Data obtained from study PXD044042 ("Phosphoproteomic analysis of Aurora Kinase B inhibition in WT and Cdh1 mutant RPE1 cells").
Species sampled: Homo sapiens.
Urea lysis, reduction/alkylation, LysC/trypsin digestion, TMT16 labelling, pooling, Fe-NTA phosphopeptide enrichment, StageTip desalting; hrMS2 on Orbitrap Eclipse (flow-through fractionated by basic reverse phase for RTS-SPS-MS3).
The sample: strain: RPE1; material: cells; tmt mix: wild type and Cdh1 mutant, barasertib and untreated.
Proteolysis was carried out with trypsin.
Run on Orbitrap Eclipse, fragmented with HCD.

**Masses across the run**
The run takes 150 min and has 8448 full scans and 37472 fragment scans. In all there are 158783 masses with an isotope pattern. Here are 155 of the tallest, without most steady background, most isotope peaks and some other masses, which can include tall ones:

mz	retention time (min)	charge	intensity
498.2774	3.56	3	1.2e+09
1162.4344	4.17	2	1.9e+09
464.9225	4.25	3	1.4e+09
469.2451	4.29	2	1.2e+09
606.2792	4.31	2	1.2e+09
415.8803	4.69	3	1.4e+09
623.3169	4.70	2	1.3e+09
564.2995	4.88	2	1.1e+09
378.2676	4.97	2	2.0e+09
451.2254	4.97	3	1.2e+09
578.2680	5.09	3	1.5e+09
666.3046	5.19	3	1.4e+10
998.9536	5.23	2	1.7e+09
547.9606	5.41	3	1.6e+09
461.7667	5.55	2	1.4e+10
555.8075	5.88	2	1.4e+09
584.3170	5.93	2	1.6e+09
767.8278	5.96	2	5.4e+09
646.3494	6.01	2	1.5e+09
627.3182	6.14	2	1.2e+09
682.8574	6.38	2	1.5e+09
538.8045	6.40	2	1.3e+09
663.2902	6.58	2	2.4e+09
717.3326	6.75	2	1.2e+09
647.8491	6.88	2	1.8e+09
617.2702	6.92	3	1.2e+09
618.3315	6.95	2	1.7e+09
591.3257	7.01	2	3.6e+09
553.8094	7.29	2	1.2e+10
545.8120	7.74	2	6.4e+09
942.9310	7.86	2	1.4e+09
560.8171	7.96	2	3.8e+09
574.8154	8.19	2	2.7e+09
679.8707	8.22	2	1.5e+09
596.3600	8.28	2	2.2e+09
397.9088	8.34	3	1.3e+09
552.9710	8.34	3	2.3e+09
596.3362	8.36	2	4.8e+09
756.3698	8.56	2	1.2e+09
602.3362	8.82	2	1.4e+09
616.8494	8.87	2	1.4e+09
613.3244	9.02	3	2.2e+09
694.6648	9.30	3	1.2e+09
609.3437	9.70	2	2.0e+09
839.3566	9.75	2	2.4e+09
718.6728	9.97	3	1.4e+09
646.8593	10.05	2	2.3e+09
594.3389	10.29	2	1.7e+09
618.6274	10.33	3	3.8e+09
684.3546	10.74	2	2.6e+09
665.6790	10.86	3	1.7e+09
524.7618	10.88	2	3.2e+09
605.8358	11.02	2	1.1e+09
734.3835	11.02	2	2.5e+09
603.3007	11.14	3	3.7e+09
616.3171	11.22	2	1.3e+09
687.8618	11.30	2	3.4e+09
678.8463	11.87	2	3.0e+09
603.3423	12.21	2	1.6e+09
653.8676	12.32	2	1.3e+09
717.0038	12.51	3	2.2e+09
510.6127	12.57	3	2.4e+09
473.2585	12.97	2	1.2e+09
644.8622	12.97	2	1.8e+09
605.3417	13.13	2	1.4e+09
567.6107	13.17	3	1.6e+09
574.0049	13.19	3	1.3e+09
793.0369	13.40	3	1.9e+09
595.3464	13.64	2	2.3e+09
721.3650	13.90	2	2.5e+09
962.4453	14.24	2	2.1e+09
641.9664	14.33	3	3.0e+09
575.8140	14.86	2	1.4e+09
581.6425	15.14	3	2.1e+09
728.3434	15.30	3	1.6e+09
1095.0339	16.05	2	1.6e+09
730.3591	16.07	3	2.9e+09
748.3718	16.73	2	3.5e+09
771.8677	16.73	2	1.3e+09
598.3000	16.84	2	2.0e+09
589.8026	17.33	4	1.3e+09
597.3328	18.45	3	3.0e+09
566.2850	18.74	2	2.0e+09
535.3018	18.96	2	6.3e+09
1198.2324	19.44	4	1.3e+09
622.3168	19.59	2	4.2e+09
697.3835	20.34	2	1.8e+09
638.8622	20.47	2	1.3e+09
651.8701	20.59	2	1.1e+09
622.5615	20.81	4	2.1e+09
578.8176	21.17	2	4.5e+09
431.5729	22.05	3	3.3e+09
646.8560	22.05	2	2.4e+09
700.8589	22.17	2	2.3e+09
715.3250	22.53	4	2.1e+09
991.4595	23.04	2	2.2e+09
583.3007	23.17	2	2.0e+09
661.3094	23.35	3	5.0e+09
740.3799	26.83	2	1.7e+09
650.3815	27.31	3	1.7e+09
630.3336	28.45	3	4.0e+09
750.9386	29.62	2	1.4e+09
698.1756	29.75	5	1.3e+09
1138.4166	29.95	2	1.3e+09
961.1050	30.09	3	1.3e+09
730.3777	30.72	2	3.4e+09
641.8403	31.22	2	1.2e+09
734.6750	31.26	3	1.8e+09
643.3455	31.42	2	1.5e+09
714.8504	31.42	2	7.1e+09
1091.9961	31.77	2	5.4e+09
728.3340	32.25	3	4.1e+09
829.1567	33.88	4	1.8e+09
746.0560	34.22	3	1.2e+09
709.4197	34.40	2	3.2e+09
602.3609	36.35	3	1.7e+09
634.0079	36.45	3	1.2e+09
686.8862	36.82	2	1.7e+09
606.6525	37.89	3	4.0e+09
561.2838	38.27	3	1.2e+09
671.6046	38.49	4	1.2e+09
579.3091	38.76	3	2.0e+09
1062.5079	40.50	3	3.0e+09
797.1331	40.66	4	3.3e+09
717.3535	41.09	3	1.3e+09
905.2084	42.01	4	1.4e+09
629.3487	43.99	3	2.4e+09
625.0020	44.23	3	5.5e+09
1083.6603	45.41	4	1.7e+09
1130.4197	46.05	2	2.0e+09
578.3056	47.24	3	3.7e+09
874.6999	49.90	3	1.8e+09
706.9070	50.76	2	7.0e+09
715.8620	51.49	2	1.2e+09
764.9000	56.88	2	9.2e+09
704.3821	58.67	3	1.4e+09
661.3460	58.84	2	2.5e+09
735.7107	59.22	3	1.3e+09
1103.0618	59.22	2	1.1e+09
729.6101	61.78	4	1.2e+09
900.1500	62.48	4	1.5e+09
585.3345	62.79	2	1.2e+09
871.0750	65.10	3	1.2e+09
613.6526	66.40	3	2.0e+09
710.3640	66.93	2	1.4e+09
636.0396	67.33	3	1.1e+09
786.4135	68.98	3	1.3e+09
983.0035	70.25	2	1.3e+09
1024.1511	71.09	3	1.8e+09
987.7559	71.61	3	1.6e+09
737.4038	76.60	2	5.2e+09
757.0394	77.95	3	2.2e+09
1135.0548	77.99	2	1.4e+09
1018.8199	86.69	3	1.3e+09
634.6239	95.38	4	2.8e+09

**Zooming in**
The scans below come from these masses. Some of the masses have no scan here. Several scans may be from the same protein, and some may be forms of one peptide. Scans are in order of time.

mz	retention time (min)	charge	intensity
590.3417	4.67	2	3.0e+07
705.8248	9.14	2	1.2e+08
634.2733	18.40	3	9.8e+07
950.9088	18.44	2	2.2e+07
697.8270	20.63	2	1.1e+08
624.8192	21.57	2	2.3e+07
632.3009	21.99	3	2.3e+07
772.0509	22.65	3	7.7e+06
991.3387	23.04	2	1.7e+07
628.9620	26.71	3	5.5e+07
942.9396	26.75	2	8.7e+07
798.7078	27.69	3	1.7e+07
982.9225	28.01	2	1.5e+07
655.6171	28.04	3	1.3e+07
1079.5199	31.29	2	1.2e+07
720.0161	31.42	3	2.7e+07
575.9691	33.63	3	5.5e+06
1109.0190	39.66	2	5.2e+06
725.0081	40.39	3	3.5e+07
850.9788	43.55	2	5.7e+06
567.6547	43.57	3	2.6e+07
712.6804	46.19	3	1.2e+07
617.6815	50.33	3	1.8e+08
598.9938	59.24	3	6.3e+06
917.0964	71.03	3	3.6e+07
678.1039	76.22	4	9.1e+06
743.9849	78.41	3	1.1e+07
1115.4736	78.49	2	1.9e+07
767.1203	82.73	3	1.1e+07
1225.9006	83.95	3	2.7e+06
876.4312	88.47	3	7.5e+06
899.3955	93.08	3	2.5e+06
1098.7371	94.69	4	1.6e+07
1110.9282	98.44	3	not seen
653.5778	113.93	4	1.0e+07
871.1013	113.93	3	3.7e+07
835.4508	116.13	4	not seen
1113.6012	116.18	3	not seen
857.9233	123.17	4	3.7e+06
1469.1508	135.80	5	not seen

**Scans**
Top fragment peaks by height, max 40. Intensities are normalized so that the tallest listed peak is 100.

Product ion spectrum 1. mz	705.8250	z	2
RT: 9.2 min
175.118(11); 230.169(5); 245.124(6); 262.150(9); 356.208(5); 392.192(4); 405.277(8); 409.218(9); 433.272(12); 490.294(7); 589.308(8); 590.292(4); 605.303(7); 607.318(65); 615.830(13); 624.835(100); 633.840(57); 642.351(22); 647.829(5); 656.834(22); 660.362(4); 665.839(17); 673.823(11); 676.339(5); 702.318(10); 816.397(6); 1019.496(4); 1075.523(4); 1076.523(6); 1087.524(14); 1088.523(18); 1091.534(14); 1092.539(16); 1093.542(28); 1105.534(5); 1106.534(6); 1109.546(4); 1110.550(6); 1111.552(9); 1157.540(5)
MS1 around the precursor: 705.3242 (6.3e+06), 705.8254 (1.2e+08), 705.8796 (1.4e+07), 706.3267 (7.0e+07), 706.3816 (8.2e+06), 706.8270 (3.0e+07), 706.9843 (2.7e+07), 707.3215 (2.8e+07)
Peak assignments: 175.118: y1; 262.150: y2; 409.218: y3; 607.318: y5; 433.272: b1; 490.294: b2; 245.124: y2-NH3; 392.192: y3-NH3; 589.308: y5-H2O; 590.292: y5-NH3; 676.339: y6-H3PO4; 405.277: a1; 656.834: precursor-H3PO4 2+; 673.823: precursor-CH4SO 2+
Candidates, best first: {"(+304.21)-QGM(+15.99)S(+79.97)PTFSR": "99%"}
From: Actin-binding LIM protein 3 (ABLIM3, O94929)

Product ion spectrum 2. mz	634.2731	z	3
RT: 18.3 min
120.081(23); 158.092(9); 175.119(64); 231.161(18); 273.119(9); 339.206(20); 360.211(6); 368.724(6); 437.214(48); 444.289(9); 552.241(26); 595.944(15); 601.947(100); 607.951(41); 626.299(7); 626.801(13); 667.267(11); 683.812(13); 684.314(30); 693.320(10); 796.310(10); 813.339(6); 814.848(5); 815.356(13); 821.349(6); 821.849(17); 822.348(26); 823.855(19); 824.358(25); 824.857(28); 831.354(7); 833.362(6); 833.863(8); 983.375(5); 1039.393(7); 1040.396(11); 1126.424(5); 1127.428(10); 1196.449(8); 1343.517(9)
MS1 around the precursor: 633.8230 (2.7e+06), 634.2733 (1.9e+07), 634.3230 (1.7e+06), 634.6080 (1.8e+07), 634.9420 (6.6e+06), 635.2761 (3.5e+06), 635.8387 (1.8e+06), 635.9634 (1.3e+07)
Peak assignments: 175.119: y1; 437.214: y3; 552.241: y4; 667.267: y5; 796.310: y6; 1039.393: y9; 1126.424: y10; 231.161: b1 2+; 158.092: y1-NH3; 273.119: y2-NH3; 339.206: b3-H3PO4 2+; 626.299: b9-H3PO4 2+; 683.812: b10-H3PO4 2+; 120.081: F immonium
Candidates, best first: {"(+304.21)-RFS(+79.97)SGGEEDDFDR": "99%"}
From: Actin-binding LIM protein 3 (ABLIM3, O94929)

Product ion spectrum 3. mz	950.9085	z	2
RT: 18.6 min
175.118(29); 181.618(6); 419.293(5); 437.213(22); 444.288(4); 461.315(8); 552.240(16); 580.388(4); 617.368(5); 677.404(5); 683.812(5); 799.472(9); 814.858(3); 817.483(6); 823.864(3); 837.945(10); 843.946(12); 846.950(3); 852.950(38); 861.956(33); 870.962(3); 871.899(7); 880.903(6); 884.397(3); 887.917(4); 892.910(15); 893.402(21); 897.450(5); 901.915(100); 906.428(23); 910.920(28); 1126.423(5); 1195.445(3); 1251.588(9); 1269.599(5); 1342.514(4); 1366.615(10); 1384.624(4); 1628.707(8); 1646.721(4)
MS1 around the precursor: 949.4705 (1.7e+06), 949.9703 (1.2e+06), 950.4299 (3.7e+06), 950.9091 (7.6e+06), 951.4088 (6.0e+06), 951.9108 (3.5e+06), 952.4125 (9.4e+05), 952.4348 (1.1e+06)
Same neutral mass as scan 2, in a different charge state and at about the same time. Recurring here: that scan's y1, y3, y4 and y10.
Peak assignments: 175.118: y1; 437.213: y3; 552.240: y4; 1126.423: y10; 461.315: b1; 1195.445: y11-H3PO4; 1342.514: y12-H3PO4; 677.404: b3-H3PO4; 1251.588: b9-H3PO4; 1366.615: b10-H3PO4; 683.812: b10-H3PO4 2+; 1628.707: b12-H3PO4; 814.858: b12-H3PO4 2+; 580.388: a2; 901.915: precursor-H3PO4 2+
Candidates, best first: {"(+304.21)-RFS(+79.97)SGGEEDDFDR": "98%"}
From: Actin-binding LIM protein 3 (ABLIM3, O94929)

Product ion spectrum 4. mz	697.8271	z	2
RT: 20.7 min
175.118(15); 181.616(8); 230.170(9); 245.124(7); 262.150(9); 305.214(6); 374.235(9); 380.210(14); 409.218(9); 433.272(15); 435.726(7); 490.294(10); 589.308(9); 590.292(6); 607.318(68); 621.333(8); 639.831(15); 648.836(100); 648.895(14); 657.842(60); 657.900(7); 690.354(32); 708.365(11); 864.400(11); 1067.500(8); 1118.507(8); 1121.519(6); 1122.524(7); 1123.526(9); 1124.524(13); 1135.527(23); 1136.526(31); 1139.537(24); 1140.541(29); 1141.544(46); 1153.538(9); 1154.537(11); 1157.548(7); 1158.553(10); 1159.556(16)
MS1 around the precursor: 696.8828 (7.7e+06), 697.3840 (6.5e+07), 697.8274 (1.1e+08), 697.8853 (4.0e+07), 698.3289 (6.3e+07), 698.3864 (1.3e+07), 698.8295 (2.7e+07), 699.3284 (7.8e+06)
Against scan 1, the neutral mass is about 16.00 Da lighter. Shared peaks include that scan's b1, b2, y1, y2, y3 and y5.
Peak assignments: 175.118: y1; 262.150: y2; 409.218: y3; 607.318: y5; 433.272: b1; 490.294: b2; 621.333: b3; 245.124: y2-NH3; 589.308: y5-H2O; 590.292: y5-NH3; 864.400: y8-H3PO4; 690.354: b4-H3PO4; 648.836: precursor-H3PO4 2+; 305.214: intact tag
Candidates, best first: {"(+304.21)-QGMS(+79.97)PTFSR": "99%"}
From: Actin-binding LIM protein 3 (ABLIM3, O94929)

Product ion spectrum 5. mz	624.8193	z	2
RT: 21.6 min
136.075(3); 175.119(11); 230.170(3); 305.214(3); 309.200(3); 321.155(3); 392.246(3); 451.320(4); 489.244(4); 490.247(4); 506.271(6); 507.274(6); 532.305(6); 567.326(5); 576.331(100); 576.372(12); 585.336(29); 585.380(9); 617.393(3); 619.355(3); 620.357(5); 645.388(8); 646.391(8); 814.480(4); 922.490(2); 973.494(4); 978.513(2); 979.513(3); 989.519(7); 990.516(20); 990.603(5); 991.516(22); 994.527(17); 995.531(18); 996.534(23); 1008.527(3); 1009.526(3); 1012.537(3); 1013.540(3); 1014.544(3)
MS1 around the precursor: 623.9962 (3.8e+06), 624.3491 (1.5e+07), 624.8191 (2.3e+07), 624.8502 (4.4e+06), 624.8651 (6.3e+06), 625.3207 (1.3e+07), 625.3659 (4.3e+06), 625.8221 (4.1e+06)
Peak assignments: 175.119: y1; 506.271: y4; 619.355: y5; 392.246: b1; 321.155: y2-NH3; 489.244: y4-NH3; 532.305: b3-H3PO4; 645.388: b4-H3PO4; 136.075: Y immonium; 305.214: intact tag
Candidates, best first: {"(+304.21)-SAS(+79.97)LPAYR": "85%"}
From: Actin-binding LIM protein 3 (ABLIM3, O94929)

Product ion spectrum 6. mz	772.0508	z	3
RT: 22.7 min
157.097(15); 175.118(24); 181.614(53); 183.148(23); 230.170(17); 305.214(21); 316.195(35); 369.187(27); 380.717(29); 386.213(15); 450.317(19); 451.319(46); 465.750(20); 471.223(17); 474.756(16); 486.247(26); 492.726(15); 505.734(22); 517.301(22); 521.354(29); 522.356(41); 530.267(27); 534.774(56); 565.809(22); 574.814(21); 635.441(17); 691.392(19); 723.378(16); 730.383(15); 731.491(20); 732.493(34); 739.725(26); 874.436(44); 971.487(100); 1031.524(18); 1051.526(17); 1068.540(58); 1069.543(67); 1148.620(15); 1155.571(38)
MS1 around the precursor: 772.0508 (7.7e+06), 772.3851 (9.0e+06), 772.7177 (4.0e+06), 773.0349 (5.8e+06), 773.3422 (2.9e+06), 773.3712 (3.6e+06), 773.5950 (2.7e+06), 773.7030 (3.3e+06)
Peak assignments: 175.118: y1; 386.213: y3; 530.267: y5; 730.383: y7; 874.436: y9; 971.487: y10; 486.247: y10 2+; 1068.540: y11; 534.774: y11 2+; 1155.571: y12; 369.187: y3-NH3; 316.195: b3-H3PO4 2+; 380.717: b4-H3PO4 2+; 471.223: b5-H2O 2+; 474.756: b6-H3PO4 2+; 1148.620: b8-H3PO4; 574.814: b8-H3PO4 2+; 305.214: intact tag; 1069.543: y11 iso1
Candidates, best first: {"(+304.21)-RTS(+79.97)ETSISPPGSSIGSPNR": "75%", "(+304.21)-RT(+79.97)SETSISPPGSSIGSPNR": "25%"}
Localization is not certain.
From: Actin-binding LIM protein 3 (ABLIM3, O94929)

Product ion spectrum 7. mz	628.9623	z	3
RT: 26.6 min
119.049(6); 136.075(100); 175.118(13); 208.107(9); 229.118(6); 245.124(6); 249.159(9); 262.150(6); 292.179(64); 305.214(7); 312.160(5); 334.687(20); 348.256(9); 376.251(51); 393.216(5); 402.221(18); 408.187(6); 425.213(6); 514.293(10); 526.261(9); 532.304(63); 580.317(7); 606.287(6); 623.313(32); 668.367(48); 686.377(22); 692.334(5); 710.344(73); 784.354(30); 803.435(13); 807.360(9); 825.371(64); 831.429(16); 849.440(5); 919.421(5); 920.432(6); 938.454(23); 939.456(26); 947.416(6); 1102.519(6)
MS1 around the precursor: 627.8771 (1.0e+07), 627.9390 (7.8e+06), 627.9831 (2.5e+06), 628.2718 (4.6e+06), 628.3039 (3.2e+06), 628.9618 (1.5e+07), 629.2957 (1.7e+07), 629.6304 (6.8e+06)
Peak assignments: 175.118: y1; 262.150: y2; 425.213: y3; 526.261: y4; 623.313: y5; 312.160: y5 2+; 710.344: y6; 825.371: y7; 938.454: y8; 376.251: b1; 784.354: b5; 947.416: b6; 245.124: y2-NH3; 408.187: y3-NH3; 606.287: y5-NH3; 692.334: y6-H2O; 807.360: y7-H2O; 532.304: b3-H3PO4; 686.377: b5-H3PO4; 849.440: b6-H3PO4; 348.256: a1; 919.421: a6; 229.118: internal-ID; 136.075: Y immonium; 305.214: intact tag; 939.456: y8 iso1
Candidates, best first: {"(+304.21)-ASS(+79.97)PGYIDSPTYSR": "90%", "(+304.21)-AS(+79.97)SPGYIDSPTYSR": "10%"}
Localization is not certain.
From: Actin-binding LIM protein 3 (ABLIM3, O94929)

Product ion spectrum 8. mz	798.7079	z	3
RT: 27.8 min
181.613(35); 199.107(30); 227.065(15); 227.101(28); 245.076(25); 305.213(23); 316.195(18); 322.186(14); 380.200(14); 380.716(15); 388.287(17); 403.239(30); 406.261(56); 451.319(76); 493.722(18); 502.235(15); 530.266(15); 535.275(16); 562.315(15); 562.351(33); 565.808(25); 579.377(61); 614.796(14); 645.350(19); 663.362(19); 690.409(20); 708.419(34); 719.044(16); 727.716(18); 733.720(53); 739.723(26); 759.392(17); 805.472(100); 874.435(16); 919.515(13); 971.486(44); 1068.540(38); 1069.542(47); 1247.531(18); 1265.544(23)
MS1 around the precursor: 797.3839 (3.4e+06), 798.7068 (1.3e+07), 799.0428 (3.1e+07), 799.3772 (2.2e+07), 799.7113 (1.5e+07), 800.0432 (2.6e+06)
Peak assignments: 530.266: y5; 874.435: y9; 971.486: y10; 1068.540: y11; 316.195: b3-H3PO4 2+; 380.716: b4-H3PO4 2+; 614.796: b8-H3PO4 2+; 305.213: intact tag; 1069.542: y11 iso1
Candidates, best first: {"(+304.21)-RTS(+79.97)ETSIS(+79.97)PPGSSIGSPNR": "60%", "(+304.21)-RT(+79.97)SETSIS(+79.97)PPGSSIGSPNR": "15%"}
Localization is not certain.
From: Actin-binding LIM protein 3 (ABLIM3, O94929), if the peptide is right

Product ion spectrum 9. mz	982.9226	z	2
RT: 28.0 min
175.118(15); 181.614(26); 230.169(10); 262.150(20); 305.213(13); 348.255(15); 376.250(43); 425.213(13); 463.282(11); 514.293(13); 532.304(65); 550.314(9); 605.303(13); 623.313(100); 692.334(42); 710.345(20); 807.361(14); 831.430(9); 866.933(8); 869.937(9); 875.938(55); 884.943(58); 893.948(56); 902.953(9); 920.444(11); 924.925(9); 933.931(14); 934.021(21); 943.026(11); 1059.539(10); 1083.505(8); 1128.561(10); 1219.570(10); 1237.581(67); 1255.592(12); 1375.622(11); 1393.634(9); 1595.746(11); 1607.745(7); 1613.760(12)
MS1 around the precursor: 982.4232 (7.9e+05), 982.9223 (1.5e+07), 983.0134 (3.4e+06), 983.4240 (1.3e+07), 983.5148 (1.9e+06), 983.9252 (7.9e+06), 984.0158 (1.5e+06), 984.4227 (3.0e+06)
Compared with scan 7, this peptide measures about 79.97 Da heavier. The peaks in common include scan 7's b1, y1, y2, y3 and y5.
Peak assignments: 175.118: y1; 262.150: y2; 425.213: y3; 623.313: y5; 376.250: b1; 463.282: b2; 605.303: y5-H2O; 692.334: y6-H3PO4; 807.361: y7-H3PO4; 920.444: y8-H3PO4; 1083.505: y9-H3PO4; 1237.581: y11-H3PO4; 532.304: b3-H3PO4; 348.255: a1; 933.931: precursor-H3PO4 2+; 305.213: intact tag
Candidates, best first: {"(+304.21)-ASS(+79.97)PGYIDS(+79.97)PTYSR": "98%"}
From: Actin-binding LIM protein 3 (ABLIM3, O94929)

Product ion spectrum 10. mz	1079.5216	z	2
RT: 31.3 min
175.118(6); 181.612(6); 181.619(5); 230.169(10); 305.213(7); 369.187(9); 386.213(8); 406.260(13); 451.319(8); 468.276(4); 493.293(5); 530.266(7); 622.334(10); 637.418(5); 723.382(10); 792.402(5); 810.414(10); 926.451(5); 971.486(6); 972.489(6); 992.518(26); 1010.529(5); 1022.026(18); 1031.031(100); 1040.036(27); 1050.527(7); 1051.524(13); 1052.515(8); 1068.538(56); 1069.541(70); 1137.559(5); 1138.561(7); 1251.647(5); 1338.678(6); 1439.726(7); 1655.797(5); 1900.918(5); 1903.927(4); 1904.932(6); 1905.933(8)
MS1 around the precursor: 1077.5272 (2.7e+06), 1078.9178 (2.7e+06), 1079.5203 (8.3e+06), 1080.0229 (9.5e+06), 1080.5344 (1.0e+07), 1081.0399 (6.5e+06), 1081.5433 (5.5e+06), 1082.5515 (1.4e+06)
Peak assignments: 175.118: y1; 386.213: y3; 530.266: y5; 971.486: y10; 1068.538: y11; 406.260: b1; 493.293: b2; 622.334: b3; 723.382: b4; 810.414: b5; 369.187: y3-NH3; 1050.527: y11-H2O; 1137.559: y12-H3PO4; 792.402: b5-H2O; 992.518: b7-H3PO4; 305.213: intact tag; 972.489: y10 iso1; 1069.541: y11 iso1
Candidates, best first: {"(+304.21)-TSETSIS(+79.97)PPGSSIGSPNR": "98%"}
From: Actin-binding LIM protein 3 (ABLIM3, O94929)

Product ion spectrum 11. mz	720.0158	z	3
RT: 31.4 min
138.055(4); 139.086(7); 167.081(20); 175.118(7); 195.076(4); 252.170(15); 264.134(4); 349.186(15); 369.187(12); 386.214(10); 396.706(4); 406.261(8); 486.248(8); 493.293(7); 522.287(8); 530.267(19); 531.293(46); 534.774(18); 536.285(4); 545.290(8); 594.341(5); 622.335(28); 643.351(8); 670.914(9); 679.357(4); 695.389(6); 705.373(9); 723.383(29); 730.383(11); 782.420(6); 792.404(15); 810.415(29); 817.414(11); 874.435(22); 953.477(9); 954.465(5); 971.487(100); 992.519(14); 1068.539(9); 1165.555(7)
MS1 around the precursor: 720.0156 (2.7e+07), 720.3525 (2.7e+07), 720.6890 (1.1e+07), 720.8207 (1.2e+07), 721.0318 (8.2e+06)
Same neutral mass as scan 10, in a different charge state and at about the same time. The peaks in common include that scan's b3, b4, b5, y1, y3, y5, y10 and y11.
Peak assignments: 175.118: y1; 386.214: y3; 530.267: y5; 643.351: y6; 730.383: y7; 817.414: y8; 874.435: y9; 971.487: y10; 486.248: y10 2+; 1068.539: y11; 534.774: y11 2+; 406.261: b1; 493.293: b2; 622.335: b3; 723.383: b4; 810.415: b5; 369.187: y3-NH3; 953.477: y10-H2O; 954.465: y10-NH3; 705.373: b4-H2O; 792.404: b5-H2O; 992.519: b7-H3PO4; 594.341: a3; 695.389: a4; 782.420: a5
Candidates, best first: {"(+304.21)-TSETSIS(+79.97)PPGSSIGSPNR": "95%", "(+304.21)-TSETS(+79.97)ISPPGSSIGSPNR": "5%"}
Localization is not certain.
From: Actin-binding LIM protein 3 (ABLIM3, O94929)

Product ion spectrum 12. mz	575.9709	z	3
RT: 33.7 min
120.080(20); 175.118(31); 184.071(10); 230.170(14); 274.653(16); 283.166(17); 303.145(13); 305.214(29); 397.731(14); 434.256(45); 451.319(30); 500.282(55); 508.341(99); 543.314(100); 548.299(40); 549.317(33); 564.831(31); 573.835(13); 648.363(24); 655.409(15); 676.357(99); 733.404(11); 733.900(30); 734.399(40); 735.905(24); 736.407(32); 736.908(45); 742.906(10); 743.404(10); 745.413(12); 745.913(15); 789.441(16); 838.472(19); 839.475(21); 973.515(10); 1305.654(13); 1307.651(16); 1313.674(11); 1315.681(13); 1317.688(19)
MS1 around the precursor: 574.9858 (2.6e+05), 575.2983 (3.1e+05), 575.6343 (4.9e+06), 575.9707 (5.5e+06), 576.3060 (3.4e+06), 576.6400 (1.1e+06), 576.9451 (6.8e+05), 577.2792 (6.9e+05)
Peak assignments: 175.118: y1; 548.299: b2; 676.357: b3; 789.441: b4; 839.475: y7-H3PO4; 648.363: a3; 543.314: precursor-H3PO4 3+; 305.214: intact tag
Candidates, best first: {"(+304.21)-QDQLSPLT(+79.97)RQR": "60%", "(+304.21)-QDQLS(+79.97)PLTRQR": "30%"}
Localization is not certain.
From: TNFAIP3-interacting protein 1 (TNIP1, Q15025)

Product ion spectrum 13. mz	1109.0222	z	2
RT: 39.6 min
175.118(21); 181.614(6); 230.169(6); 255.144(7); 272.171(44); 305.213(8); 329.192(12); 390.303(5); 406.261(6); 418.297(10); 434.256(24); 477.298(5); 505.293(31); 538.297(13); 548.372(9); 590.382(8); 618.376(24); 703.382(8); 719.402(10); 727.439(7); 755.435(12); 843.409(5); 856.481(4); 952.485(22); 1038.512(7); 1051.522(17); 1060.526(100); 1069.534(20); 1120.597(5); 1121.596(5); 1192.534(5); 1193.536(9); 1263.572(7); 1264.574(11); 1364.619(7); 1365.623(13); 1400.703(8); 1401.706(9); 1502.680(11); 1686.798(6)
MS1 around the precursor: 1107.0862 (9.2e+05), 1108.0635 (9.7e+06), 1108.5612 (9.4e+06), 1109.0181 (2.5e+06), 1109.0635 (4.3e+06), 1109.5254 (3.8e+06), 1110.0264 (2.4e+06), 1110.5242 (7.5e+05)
Peak assignments: 175.118: y1; 272.171: y2; 434.256: b1; 505.293: b2; 618.376: b3; 755.435: b4; 856.481: b5; 255.144: y2-NH3; 843.409: y8-H3PO4; 1192.534: y11-H3PO4; 1263.572: y12-H3PO4; 1364.619: y13-H3PO4; 406.261: a1; 477.298: a2; 590.382: a3; 727.439: a4; 305.213: intact tag
Candidates, best first: {"(+304.21)-EALHTAGYEMSLNGS(+79.97)PR": "90%", "(+304.21)-EALHTAGYEMS(+79.97)LNGSPR": "10%"}
Localization is not certain.
From: Actin-binding LIM protein 3 (ABLIM3, O94929)

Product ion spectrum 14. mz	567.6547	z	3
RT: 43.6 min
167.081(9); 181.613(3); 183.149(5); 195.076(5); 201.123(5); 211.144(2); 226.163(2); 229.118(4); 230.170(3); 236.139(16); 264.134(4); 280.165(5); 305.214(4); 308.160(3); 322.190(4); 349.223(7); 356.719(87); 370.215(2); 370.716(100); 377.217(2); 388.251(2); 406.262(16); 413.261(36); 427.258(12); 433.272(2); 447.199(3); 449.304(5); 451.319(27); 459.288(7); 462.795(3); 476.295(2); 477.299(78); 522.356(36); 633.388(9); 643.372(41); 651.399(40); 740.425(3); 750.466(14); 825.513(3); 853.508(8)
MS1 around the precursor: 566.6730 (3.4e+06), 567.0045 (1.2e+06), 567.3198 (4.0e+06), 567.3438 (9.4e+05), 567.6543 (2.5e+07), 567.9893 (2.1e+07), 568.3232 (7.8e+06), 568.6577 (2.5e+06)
Peak assignments: 451.319: y1; 226.163: y1 2+; 522.356: y2; 651.399: y3; 750.466: y4; 406.262: b1; 477.299: b2; 633.388: y3-H2O; 459.288: b2-H2O; 643.372: b4-H3PO4; 740.425: b5-H3PO4; 853.508: b6-H3PO4; 449.304: a2; 183.149: internal-PL-CO; 201.123: internal-VE-CO; 211.144: internal-PL; 229.118: internal-VE; 305.214: intact tag
Candidates, best first: {"(+304.21)-TAPS(+79.97)PLVEAK(+304.21)": "99%"}
From: DENN domain-containing protein 1A (DENND1A, Q8TEH3)

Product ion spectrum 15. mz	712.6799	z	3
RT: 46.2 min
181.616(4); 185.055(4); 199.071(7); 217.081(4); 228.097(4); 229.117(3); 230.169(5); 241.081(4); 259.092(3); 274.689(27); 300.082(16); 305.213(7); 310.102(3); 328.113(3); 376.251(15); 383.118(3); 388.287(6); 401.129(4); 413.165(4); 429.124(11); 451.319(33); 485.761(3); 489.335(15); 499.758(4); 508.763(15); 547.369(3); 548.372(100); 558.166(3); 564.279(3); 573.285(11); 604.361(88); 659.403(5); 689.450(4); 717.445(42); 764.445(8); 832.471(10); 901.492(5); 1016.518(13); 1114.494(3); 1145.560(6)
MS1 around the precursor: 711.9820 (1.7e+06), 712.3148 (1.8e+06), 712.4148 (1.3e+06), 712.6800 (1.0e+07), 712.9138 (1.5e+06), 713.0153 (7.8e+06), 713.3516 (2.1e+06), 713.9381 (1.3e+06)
Peak assignments: 451.319: y1; 548.372: y2; 274.689: y2 2+; 764.445: y4; 376.251: b1; 489.335: b2; 604.361: b3; 717.445: b4; 832.471: b5; 1114.494: b7; 659.403: y3-H2O; 901.492: b6-H3PO4; 1016.518: b7-H3PO4; 1145.560: b8-H3PO4; 689.450: a4; 199.071: internal-ES-H2O; 217.081: internal-ES; 229.117: internal-LD; 241.081: internal-EE-H2O; 259.092: internal-EE; 305.213: intact tag
Candidates, best first: {"(+304.21)-ALDIDS(+79.97)DEESEPK(+304.21)": "99%"}
From: Rho guanine nucleotide exchange factor 26 (ARHGEF26, Q96DR7)

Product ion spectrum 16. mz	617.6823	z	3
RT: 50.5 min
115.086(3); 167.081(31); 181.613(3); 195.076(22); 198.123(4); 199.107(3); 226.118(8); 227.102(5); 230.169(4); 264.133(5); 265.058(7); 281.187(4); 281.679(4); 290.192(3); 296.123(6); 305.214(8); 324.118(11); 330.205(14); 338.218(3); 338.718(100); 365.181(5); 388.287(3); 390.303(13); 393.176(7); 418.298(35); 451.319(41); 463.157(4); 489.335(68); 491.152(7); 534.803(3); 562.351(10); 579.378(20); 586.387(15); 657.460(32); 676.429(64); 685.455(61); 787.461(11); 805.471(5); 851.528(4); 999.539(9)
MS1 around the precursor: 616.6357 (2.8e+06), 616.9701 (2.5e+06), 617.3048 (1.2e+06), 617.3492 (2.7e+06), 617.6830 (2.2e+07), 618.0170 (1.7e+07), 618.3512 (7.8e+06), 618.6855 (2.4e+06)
Peak assignments: no ion series assigned
Candidates, best first: unassigned

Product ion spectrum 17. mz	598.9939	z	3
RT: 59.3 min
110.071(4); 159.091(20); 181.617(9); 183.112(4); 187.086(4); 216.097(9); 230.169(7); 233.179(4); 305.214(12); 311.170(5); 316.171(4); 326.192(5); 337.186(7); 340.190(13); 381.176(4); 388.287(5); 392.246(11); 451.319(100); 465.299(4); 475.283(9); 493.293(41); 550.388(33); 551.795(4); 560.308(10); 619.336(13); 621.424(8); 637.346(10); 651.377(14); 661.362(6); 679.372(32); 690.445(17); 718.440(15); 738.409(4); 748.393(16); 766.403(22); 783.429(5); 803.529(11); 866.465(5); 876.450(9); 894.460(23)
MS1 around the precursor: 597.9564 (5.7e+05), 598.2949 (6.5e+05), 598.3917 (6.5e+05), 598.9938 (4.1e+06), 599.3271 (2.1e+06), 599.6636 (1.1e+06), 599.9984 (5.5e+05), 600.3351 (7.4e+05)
Peak assignments: 451.319: y1; 550.388: y2; 621.424: y3; 392.246: b1; 493.293: b2; 679.372: b3; 766.403: b4; 894.460: b5; 690.445: y4-H3PO4; 803.529: y5-H3PO4; 475.283: b2-H2O; 661.362: b3-H2O; 748.393: b4-H2O; 876.450: b5-H2O; 465.299: a2; 651.377: a3; 738.409: a4; 866.465: a5; 216.097: internal-SQ; 159.091: W immonium; 305.214: intact tag
Candidates, best first: {"(+304.21)-STWSQLS(+79.97)AVK(+304.21)": "99%"}
From: Rho guanine nucleotide exchange factor 26 (ARHGEF26, Q96DR7)

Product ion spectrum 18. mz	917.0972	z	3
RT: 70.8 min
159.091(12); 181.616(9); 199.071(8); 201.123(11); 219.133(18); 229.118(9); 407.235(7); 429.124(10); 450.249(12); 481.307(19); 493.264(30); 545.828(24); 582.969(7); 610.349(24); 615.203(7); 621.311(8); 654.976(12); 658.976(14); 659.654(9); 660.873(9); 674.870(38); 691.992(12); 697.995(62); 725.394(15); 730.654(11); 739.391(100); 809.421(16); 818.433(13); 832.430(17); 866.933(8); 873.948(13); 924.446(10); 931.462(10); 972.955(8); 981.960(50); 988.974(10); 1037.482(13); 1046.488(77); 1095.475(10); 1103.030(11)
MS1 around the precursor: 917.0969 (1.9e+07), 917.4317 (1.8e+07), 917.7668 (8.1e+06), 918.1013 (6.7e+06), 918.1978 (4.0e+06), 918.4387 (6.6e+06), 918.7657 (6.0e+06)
Peak assignments: 219.133: y2; 481.307: b3 2+; 545.828: b4 2+; 610.349: b5 2+; 674.870: b6 2+; 739.391: b7 2+; 832.430: b8 2+; 1095.475: b12 2+; 201.123: y2-H2O; 873.948: b9-H3PO4 2+; 931.462: b10-H3PO4 2+; 988.974: b11-H3PO4 2+; 1046.488: b12-H3PO4 2+; 1103.030: b13-H3PO4 2+; 229.118: internal-DL; 159.091: W immonium
Candidates, best first: {"(+304.21)-SK(+304.21)HEEEEWT(+79.97)DDDLVESL": "99%"}
From: Cyclin-H (CCNH, P51946)

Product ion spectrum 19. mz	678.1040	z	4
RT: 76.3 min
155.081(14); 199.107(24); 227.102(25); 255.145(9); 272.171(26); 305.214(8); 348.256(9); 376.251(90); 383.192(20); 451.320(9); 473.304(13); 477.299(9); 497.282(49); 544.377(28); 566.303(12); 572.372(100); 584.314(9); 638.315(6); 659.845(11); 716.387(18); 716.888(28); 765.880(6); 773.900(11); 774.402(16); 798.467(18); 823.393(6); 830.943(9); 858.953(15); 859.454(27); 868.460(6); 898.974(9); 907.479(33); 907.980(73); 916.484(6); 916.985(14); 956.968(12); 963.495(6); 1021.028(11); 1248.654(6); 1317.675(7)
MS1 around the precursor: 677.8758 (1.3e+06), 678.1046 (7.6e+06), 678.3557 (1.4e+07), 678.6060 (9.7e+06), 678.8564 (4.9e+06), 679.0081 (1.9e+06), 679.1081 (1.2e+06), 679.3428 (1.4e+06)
Peak assignments: 272.171: y2; 497.282: y4; 376.251: b1; 473.304: b2; 572.372: b3; 798.467: b5; 255.145: y2-NH3; 566.303: y5-H3PO4; 659.845: y12-H3PO4 2+; 716.387: y13-H3PO4 2+; 773.900: y14-H3PO4 2+; 858.953: y16-H3PO4 2+; 907.479: y17-H3PO4 2+; 348.256: a1; 544.377: a3; 155.081: internal-PG; 199.107: internal-PE-CO; 227.102: internal-PE; 383.192: internal-PGLD; 305.214: intact tag; 716.888: y13-H3PO4 2+ iso1; 774.402: y14-H3PO4 2+ iso1; 859.454: y16-H3PO4 2+ iso1
Candidates, best first: {"(+304.21)-APVPEPGLDLSLSPRPDS(+79.97)PQPR": "60%", "(+304.21)-APVPEPGLDLSLS(+79.97)PRPDSPQPR": "20%", "(+304.21)-APVPEPGLDLS(+79.97)LSPRPDSPQPR": "15%"}
Localization is not certain.
From: Protein phosphatase 1 regulatory subunit 35 (PPP1R35, Q8TAP8)

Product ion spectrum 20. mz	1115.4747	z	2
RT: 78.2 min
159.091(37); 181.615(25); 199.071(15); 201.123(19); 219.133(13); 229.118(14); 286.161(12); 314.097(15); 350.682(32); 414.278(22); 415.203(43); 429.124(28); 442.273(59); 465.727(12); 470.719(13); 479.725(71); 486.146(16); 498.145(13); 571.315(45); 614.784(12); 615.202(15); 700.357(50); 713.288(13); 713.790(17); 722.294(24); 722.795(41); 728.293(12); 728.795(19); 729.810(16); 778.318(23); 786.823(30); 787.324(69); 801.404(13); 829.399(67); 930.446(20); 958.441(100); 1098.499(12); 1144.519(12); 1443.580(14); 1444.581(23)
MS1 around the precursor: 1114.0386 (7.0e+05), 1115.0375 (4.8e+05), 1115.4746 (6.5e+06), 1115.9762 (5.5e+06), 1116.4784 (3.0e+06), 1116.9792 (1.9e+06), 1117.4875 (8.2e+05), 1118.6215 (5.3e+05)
Peak assignments: 219.133: y2; 442.273: b1; 571.315: b2; 700.357: b3; 829.399: b4; 958.441: b5; 1144.519: b6; 201.123: y2-H2O; 786.823: b10-H3PO4 2+; 414.278: a1; 801.404: a4; 930.446: a5; 229.118: internal-DL; 159.091: W immonium
Candidates, best first: {"(+304.21)-HEEEEWT(+79.97)DDDLVESL": "90%", "(+304.21)-HEEEEWTDDDLVES(+79.97)L": "10%"}
Localization is not certain.
From: Cyclin-H (CCNH, P51946)

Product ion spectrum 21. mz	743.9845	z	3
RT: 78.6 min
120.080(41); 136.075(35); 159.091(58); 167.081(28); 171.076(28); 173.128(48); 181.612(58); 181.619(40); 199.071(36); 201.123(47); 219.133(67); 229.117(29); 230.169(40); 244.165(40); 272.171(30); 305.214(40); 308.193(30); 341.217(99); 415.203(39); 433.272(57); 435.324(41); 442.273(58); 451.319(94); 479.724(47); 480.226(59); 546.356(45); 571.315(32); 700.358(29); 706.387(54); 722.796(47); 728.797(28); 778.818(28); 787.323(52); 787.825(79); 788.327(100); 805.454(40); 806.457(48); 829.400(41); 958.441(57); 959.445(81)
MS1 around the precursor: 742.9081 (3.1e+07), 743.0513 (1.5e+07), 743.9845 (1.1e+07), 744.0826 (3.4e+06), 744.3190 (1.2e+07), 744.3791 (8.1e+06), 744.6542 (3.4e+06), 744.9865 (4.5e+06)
Same neutral mass as scan 20, at another charge and at about the same time. A modification may sit on another residue here, which would move the fragments between the two sites. The peaks in common include that scan's b1, b2, b3, b4 and b5.
Peak assignments: 442.273: b1; 571.315: b2; 700.358: b3; 829.400: b4; 415.203: b4 2+; 958.441: b5; 479.724: b5 2+; 201.123: y2-H3PO4; 159.091: W immonium; 305.214: intact tag
Candidates, best first: {"(+304.21)-HEEEEWTDDDLVES(+79.97)L": "70%", "(+304.21)-HEEEEWT(+79.97)DDDLVESL": "20%"}
Localization is not certain.
From: Cyclin-H (CCNH, P51946)

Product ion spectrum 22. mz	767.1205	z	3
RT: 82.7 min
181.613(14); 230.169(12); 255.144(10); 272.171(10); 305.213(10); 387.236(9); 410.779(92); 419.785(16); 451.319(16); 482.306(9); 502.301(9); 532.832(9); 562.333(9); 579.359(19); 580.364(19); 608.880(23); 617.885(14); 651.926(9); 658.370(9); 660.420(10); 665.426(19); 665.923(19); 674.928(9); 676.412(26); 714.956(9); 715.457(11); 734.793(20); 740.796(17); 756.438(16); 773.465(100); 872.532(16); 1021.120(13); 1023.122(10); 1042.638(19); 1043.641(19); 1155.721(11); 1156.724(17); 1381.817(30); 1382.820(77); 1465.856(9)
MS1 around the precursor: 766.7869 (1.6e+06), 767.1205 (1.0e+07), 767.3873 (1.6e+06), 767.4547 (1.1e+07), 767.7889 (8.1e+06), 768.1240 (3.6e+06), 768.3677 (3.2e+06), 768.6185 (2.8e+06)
Peak assignments: 272.171: y2; 482.306: y4; 579.359: y5; 676.412: y6; 773.465: y7; 387.236: y7 2+; 872.532: y8; 1042.638: y10; 1155.721: y11; 1381.817: y13; 255.144: y2-NH3; 562.333: y5-NH3; 756.438: y7-NH3; 410.779: b2-H3PO4 2+; 580.364: b5-H3PO4 2+; 608.880: b6-H3PO4 2+; 665.426: b7-H3PO4 2+; 714.956: b8-H3PO4 2+; 502.301: internal-PPPPI; 305.213: intact tag; 665.923: b7-H3PO4 2+ iso1; 715.457: b8-H3PO4 2+ iso1; 1043.641: y10 iso1
Candidates, best first: {"(+304.21)-K(+304.21)T(+79.97)PELGIVPPPPIPR": "99%"}
From: DENN domain-containing protein 1A (DENND1A, Q8TEH3)

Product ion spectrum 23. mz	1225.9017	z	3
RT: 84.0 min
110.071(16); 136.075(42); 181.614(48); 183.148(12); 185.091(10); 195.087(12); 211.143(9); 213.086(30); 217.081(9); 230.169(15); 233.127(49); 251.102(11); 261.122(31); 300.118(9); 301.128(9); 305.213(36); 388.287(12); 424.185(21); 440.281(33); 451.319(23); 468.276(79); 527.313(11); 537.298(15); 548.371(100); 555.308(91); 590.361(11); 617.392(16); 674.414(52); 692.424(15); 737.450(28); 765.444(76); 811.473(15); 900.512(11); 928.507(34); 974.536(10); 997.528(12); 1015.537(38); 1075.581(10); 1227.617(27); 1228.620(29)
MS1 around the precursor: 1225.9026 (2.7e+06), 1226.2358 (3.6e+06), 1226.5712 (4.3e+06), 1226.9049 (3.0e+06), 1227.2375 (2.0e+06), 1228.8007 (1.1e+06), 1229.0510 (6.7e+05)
Peak assignments: 451.319: y1; 548.371: y2; 468.276: b1; 555.308: b2; 765.444: b4; 928.507: b5; 1015.537: b6; 1227.617: b8; 617.392: y3-H3PO4; 674.414: y4-H3PO4; 811.473: y5-H3PO4; 974.536: y6-H3PO4; 1075.581: y7-H3PO4; 537.298: b2-H2O; 997.528: b6-H2O; 440.281: a1; 527.313: a2; 737.450: a4; 900.512: a5; 183.148: internal-PI-CO; 185.091: internal-SP; 195.087: internal-HG; 211.143: internal-PI; 213.086: internal-PD; 217.081: internal-SE; 233.127: internal-PY-CO; 251.102: internal-YS; 261.122: internal-PY; 300.118: internal-SPD; 301.128: internal-YH; 424.185: internal-PYY; 110.071: H immonium; 136.075: Y immonium; 305.213: intact tag; 1228.620: b8 iso1
Candidates, best first: {"(+304.21)-YSPIYSPDPYYASESEYWTYHGS(+79.97)PK(+304.21)": "99%"}
From: Actin-binding LIM protein 3 (ABLIM3, O94929)

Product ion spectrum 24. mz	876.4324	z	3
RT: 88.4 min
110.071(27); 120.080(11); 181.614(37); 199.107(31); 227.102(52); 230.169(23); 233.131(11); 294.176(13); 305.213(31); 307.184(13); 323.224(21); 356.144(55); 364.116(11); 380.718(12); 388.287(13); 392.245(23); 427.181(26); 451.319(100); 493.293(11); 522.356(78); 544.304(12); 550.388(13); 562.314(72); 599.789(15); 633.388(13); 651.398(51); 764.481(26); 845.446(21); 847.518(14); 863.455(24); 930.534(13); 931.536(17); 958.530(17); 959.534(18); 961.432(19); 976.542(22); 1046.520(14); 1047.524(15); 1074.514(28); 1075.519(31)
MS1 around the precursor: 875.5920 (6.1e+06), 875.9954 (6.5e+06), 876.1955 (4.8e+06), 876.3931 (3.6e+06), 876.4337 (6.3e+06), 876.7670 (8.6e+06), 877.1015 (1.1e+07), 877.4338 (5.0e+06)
Peak assignments: 451.319: y1; 522.356: y2; 651.398: y3; 764.481: y4; 392.245: b1; 493.293: b2; 961.432: b6; 1074.514: b7; 633.388: y3-H2O; 847.518: y5-CH4SO; 562.314: b3-H3PO4; 863.455: b6-H3PO4; 976.542: b7-H3PO4; 1046.520: a7; 199.107: internal-PE-CO; 227.102: internal-PE; 356.144: internal-PEE; 364.116: internal-SEM(+15.99); 427.181: internal-PEEA; 120.080: F immonium; 305.213: intact tag; 1047.524: a7 iso1; 1075.519: b7 iso1
Candidates, best first: {"(+304.21)-STS(+79.97)PFGIPEEASEM(+15.99)LEAK(+304.21)": "99%"}
From: G-protein coupled receptor-associated sorting protein 2 (GPRASP2, Q96D09)

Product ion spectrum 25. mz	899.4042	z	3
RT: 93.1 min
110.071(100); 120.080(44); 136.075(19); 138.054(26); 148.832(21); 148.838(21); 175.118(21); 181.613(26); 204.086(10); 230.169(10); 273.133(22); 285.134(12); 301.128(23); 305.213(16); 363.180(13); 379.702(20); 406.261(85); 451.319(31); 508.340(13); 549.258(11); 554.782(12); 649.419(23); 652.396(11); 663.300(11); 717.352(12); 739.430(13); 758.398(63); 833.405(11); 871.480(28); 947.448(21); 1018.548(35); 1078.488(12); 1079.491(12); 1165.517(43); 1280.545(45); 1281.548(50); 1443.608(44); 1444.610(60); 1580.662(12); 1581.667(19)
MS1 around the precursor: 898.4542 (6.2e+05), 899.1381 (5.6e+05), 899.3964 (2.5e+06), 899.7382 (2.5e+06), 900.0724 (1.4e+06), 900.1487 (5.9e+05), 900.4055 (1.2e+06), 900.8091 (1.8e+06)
Peak assignments: 175.118: y1; 363.180: y3; 549.258: y4; 663.300: y5; 833.405: y7; 947.448: y8; 1078.488: y9; 1165.517: y10; 1280.545: y11; 1443.608: y12; 1580.662: y13; 406.261: b1; 758.398: b5-H3PO4; 871.480: b6-H3PO4; 1018.548: b7-H3PO4; 717.352: b10-H3PO4 2+; 273.133: internal-HY-CO; 285.134: internal-FH; 301.128: internal-HY; 110.071: H immonium; 120.080: F immonium; 136.075: Y immonium; 305.213: intact tag; 1079.491: y9 iso1; 1281.548: y11 iso1; 1444.610: y12 iso1; 1581.667: y13 iso1
Candidates, best first: {"(+304.21)-TPS(+79.97)ADLFHYDSMNAVNWGMR": "98%"}
From: Actin-binding LIM protein 3 (ABLIM3, O94929)

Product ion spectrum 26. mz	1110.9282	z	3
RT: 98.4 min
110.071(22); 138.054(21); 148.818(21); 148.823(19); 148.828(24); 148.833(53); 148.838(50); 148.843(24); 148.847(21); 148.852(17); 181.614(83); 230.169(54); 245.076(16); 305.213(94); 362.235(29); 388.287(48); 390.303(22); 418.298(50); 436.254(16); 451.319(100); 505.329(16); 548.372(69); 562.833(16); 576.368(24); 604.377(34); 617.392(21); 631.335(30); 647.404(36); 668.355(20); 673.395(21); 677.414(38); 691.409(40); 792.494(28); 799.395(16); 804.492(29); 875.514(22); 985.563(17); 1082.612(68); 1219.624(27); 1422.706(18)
Peak assignments: 451.319: y1; 677.414: y3; 418.298: b1; 604.377: b2; 691.409: b3; 804.492: b4; 1219.624: b8; 985.563: y7-H3PO4; 1082.612: y8-H3PO4; 673.395: b3-H2O; 390.303: a1; 617.392: internal-PSK(+304.21); 305.213: intact tag
Candidates, best first: {"(+304.21)-LWSLGQDDMAIPSK(+304.21)PPAAS(+79.97)PEK(+304.21)": "90%"}
From: DENN domain-containing protein 1A (DENND1A, Q8TEH3)

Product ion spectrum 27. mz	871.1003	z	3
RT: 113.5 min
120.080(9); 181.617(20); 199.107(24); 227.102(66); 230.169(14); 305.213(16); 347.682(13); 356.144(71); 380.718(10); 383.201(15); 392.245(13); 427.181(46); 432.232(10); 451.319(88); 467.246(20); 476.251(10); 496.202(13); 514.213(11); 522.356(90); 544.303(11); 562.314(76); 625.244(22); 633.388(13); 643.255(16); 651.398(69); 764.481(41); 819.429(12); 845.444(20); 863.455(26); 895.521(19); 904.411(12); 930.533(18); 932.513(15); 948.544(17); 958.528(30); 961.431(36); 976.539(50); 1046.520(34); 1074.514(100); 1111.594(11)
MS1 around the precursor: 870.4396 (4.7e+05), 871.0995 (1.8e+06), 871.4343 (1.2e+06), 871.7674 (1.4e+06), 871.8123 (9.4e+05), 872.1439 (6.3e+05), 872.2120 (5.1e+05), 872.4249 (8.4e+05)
Compared with scan 24, the neutral mass is about 16.00 Da lighter. The peaks in common include scan 24's b1, b6, b7, y1, y2, y3 and y4.
Peak assignments: 451.319: y1; 522.356: y2; 651.398: y3; 764.481: y4; 895.521: y5; 1111.594: y7; 392.245: b1; 904.411: b5; 961.431: b6; 1074.514: b7; 633.388: y3-H2O; 562.314: b3-H3PO4; 863.455: b6-H3PO4; 976.539: b7-H3PO4; 1046.520: a7; 199.107: internal-PE-CO; 227.102: internal-PE; 356.144: internal-PEE; 427.181: internal-PEEA; 514.213: internal-PEEAS; 643.255: internal-PEEASE; 120.080: F immonium; 305.213: intact tag
Candidates, best first: {"(+304.21)-STS(+79.97)PFGIPEEASEMLEAK(+304.21)": "85%", "(+304.21)-ST(+79.97)SPFGIPEEASEMLEAK(+304.21)": "10%"}
Localization is not certain.
From: G-protein coupled receptor-associated sorting protein 2 (GPRASP2, Q96D09)

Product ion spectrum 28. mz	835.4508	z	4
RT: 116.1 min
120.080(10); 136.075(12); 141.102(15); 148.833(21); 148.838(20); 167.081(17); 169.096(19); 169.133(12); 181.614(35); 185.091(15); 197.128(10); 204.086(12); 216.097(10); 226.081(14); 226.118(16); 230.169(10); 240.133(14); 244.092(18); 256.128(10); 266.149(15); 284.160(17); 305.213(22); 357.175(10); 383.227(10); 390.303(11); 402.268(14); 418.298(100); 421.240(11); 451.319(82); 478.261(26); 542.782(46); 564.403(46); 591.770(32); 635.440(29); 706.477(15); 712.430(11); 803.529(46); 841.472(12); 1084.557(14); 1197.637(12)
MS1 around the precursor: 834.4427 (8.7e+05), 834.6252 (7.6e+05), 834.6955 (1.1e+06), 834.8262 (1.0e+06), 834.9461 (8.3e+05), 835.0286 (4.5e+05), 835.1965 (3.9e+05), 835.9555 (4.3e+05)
Peak assignments: 451.319: y1; 564.403: y2; 635.440: y3; 706.477: y4; 803.529: y5; 402.268: y5 2+; 418.298: b1; 712.430: b4-H3PO4; 841.472: b5-H3PO4; 1084.557: b7-H3PO4; 1197.637: b8-H3PO4; 390.303: a1; 141.102: internal-PA-CO; 167.081: internal-PS-H2O; 169.096: internal-PA; 185.091: internal-PS; 216.097: internal-TN; 226.081: internal-EN-H2O; 240.133: internal-PAA; 244.092: internal-EN; 256.128: internal-SPA; 266.149: internal-PSV-H2O; 284.160: internal-PSV; 357.175: internal-NEL; 383.227: internal-PSVV; 305.213: intact tag
Candidates, best first: {"(+304.21)-LPS(+79.97)QENELLENPSVVLSTNSPAALK(+304.21)": "90%"}
From: Rho guanine nucleotide exchange factor 26 (ARHGEF26, Q96DR7)

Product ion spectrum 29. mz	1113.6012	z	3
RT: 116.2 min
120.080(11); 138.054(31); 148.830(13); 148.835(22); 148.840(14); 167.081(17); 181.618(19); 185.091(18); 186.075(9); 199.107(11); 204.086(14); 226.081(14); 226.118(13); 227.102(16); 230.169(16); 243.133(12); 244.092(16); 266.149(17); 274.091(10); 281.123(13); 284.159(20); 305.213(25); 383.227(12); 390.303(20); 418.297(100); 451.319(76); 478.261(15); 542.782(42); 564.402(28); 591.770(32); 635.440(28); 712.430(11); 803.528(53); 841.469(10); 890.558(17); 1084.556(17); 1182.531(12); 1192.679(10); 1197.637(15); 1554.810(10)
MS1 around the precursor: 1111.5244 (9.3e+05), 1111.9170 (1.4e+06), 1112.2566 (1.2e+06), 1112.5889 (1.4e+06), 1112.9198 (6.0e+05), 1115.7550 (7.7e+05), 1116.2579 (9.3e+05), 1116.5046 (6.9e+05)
The same neutral mass as scan 28, in a different charge state and at about the same time. The peaks in common include that scan's b1, y1, y2, y3 and y5.
Peak assignments: 451.319: y1; 564.402: y2; 635.440: y3; 803.528: y5; 890.558: y6; 1192.679: y9; 418.297: b1; 1182.531: b7; 712.430: b4-H3PO4; 841.469: b5-H3PO4; 1084.556: b7-H3PO4; 1197.637: b8-H3PO4; 390.303: a1; 167.081: internal-PS-H2O; 185.091: internal-PS; 226.081: internal-EN-H2O; 243.133: internal-EL; 244.092: internal-EN; 266.149: internal-PSV-H2O; 284.159: internal-PSV; 383.227: internal-PSVV; 305.213: intact tag
Candidates, best first: {"(+304.21)-LPS(+79.97)QENELLENPSVVLSTNSPAALK(+304.21)": "90%"}
From: Rho guanine nucleotide exchange factor 26 (ARHGEF26, Q96DR7)

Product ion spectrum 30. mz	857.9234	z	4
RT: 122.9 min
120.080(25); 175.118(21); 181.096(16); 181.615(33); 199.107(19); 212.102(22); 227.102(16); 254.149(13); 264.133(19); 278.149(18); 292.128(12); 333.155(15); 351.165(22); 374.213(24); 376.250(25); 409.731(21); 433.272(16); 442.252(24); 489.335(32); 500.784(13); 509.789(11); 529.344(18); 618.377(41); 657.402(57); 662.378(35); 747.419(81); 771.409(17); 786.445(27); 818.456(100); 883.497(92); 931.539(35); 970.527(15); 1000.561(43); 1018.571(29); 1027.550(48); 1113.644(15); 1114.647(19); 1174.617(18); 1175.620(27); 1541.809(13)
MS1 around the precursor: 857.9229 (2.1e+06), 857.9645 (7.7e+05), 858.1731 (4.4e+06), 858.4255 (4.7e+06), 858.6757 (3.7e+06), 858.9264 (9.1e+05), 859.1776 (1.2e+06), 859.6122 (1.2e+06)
Peak assignments: 175.118: y1; 529.344: y5; 657.402: y7; 786.445: y8; 883.497: y9; 442.252: y9 2+; 970.527: y10; 1027.550: y11; 1174.617: y12; 376.250: b1; 489.335: b2; 618.377: b3; 747.419: b4; 818.456: b5; 931.539: b6; 1018.571: b7; 1000.561: b7-H2O; 1113.644: b8-H2O; 181.096: internal-PT-H2O; 199.107: internal-PT; 227.102: internal-PE; 292.128: internal-FGS; 120.080: F immonium; 1114.647: b8-H2O iso1
Candidates, best first: {"(+304.21)-ALEEALSIQT(+79.97)PPSS(+79.97)PPTAFGSPEGAGALLR": "60%", "(+304.21)-ALEEALSIQT(+79.97)PPS(+79.97)SPPTAFGSPEGAGALLR": "15%", "(+304.21)-ALEEALSIQTPPS(+79.97)S(+79.97)PPTAFGSPEGAGALLR": "10%", "(+304.21)-ALEEALSIQT(+79.97)PPSSPPT(+79.97)AFGSPEGAGALLR": "5%"}
Localization is not certain.
From: TNFAIP3-interacting protein 1 (TNIP1, Q15025)

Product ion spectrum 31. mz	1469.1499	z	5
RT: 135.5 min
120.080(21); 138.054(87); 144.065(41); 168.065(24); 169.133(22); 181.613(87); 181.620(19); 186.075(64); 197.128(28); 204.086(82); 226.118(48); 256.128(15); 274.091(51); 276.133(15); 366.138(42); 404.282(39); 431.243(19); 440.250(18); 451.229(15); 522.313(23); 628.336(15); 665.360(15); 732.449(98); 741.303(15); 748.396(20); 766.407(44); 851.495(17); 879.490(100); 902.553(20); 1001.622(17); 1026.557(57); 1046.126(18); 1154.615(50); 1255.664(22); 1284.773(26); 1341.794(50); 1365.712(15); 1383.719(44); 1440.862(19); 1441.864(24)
Peak assignments: no ion series assigned
Candidates, best first: no reliable match

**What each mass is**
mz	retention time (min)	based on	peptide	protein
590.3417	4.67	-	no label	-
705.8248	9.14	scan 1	(+304.21)-QGM(+15.99)S(+79.97)PTFSR	ABLIM3
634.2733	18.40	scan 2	(+304.21)-RFS(+79.97)SGGEEDDFDR	ABLIM3
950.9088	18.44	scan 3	(+304.21)-RFS(+79.97)SGGEEDDFDR	ABLIM3
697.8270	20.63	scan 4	(+304.21)-QGMS(+79.97)PTFSR	ABLIM3
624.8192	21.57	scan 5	(+304.21)-SAS(+79.97)LPAYR	ABLIM3
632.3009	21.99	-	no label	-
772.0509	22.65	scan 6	(+304.21)-RTS(+79.97)ETSISPPGSSIGSPNR (site uncertain)	ABLIM3
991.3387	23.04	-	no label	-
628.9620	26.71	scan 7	(+304.21)-ASS(+79.97)PGYIDSPTYSR (site uncertain)	ABLIM3
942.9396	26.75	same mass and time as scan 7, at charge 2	(+304.21)-ASS(+79.97)PGYIDSPTYSR (site uncertain)	ABLIM3
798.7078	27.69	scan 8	(+304.21)-RTS(+79.97)ETSIS(+79.97)PPGSSIGSPNR (uncertain)	ABLIM3, if the peptide is right
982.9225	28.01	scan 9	(+304.21)-ASS(+79.97)PGYIDS(+79.97)PTYSR	ABLIM3
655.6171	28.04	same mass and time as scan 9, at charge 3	(+304.21)-ASS(+79.97)PGYIDS(+79.97)PTYSR	ABLIM3
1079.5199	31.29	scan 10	(+304.21)-TSETSIS(+79.97)PPGSSIGSPNR	ABLIM3
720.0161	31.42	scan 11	(+304.21)-TSETSIS(+79.97)PPGSSIGSPNR (site uncertain)	ABLIM3
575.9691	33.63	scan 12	(+304.21)-QDQLSPLT(+79.97)RQR (site uncertain)	TNIP1
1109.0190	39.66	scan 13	(+304.21)-EALHTAGYEMSLNGS(+79.97)PR (site uncertain)	ABLIM3
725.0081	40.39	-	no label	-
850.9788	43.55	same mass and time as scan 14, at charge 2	(+304.21)-TAPS(+79.97)PLVEAK(+304.21)	DENND1A
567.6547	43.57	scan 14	(+304.21)-TAPS(+79.97)PLVEAK(+304.21)	DENND1A
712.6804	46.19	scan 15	(+304.21)-ALDIDS(+79.97)DEESEPK(+304.21)	ARHGEF26
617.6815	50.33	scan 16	no label	-
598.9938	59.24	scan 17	(+304.21)-STWSQLS(+79.97)AVK(+304.21)	ARHGEF26
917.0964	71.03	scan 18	(+304.21)-SK(+304.21)HEEEEWT(+79.97)DDDLVESL	CCNH
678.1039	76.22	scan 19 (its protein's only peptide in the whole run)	(+304.21)-APVPEPGLDLSLSPRPDS(+79.97)PQPR (site uncertain)	PPP1R35 (rests on one peptide)
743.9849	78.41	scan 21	(+304.21)-HEEEEWTDDDLVES(+79.97)L (site uncertain)	CCNH
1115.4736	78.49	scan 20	(+304.21)-HEEEEWT(+79.97)DDDLVESL (site uncertain)	CCNH
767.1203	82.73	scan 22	(+304.21)-K(+304.21)T(+79.97)PELGIVPPPPIPR	DENND1A
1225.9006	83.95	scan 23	(+304.21)-YSPIYSPDPYYASESEYWTYHGS(+79.97)PK(+304.21)	ABLIM3
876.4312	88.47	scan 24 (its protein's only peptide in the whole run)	(+304.21)-STS(+79.97)PFGIPEEASEM(+15.99)LEAK(+304.21)	GPRASP2 (rests on one peptide)
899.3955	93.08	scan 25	(+304.21)-TPS(+79.97)ADLFHYDSMNAVNWGMR	ABLIM3
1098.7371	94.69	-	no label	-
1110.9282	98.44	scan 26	(+304.21)-LWSLGQDDMAIPSK(+304.21)PPAAS(+79.97)PEK(+304.21)	DENND1A
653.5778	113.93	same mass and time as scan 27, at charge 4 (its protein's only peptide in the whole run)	(+304.21)-STS(+79.97)PFGIPEEASEMLEAK(+304.21) (site uncertain)	GPRASP2 (rests on one peptide)
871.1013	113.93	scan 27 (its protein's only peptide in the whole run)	(+304.21)-STS(+79.97)PFGIPEEASEMLEAK(+304.21) (site uncertain)	GPRASP2 (rests on one peptide)
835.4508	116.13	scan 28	(+304.21)-LPS(+79.97)QENELLENPSVVLSTNSPAALK(+304.21)	ARHGEF26
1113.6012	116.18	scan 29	(+304.21)-LPS(+79.97)QENELLENPSVVLSTNSPAALK(+304.21)	ARHGEF26
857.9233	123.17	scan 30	(+304.21)-ALEEALSIQT(+79.97)PPSS(+79.97)PPTAFGSPEGAGALLR (site uncertain)	TNIP1
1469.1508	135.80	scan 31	no label	-

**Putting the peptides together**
- Scans 1, 2, 3, 4, 5, 6, 7, 9, 10, 11, 13, 23 and 25: 9 peptides of Actin-binding LIM protein 3 (ABLIM3, O94929). These scans cover residues 275-293, 371-393, 471-495, 501-513, 553-569, 583-590 and 597-616 of its 683 residues. Scan 8 may belong here too.
- Scans 12 and 30: 2 peptides of TNFAIP3-interacting protein 1 (TNIP1, Q15025). These scans cover residues 399-409 and 422-451 of its 636 residues.
- Scans 14, 22 and 26: 3 peptides of DENN domain-containing protein 1A (DENND1A, Q8TEH3). These scans cover residues 470-479, 638-659 and 706-720 of its 1009 residues.
- Scans 15, 17, 28 and 29: 3 peptides of Rho guanine nucleotide exchange factor 26 (ARHGEF26, Q96DR7). These scans cover residues 220-244, 387-399 and 416-425 of its 871 residues.
- Scans 18, 20 and 21: 2 peptides of Cyclin-H (CCNH, P51946). These scans cover residues 307-323 of its 323 residues.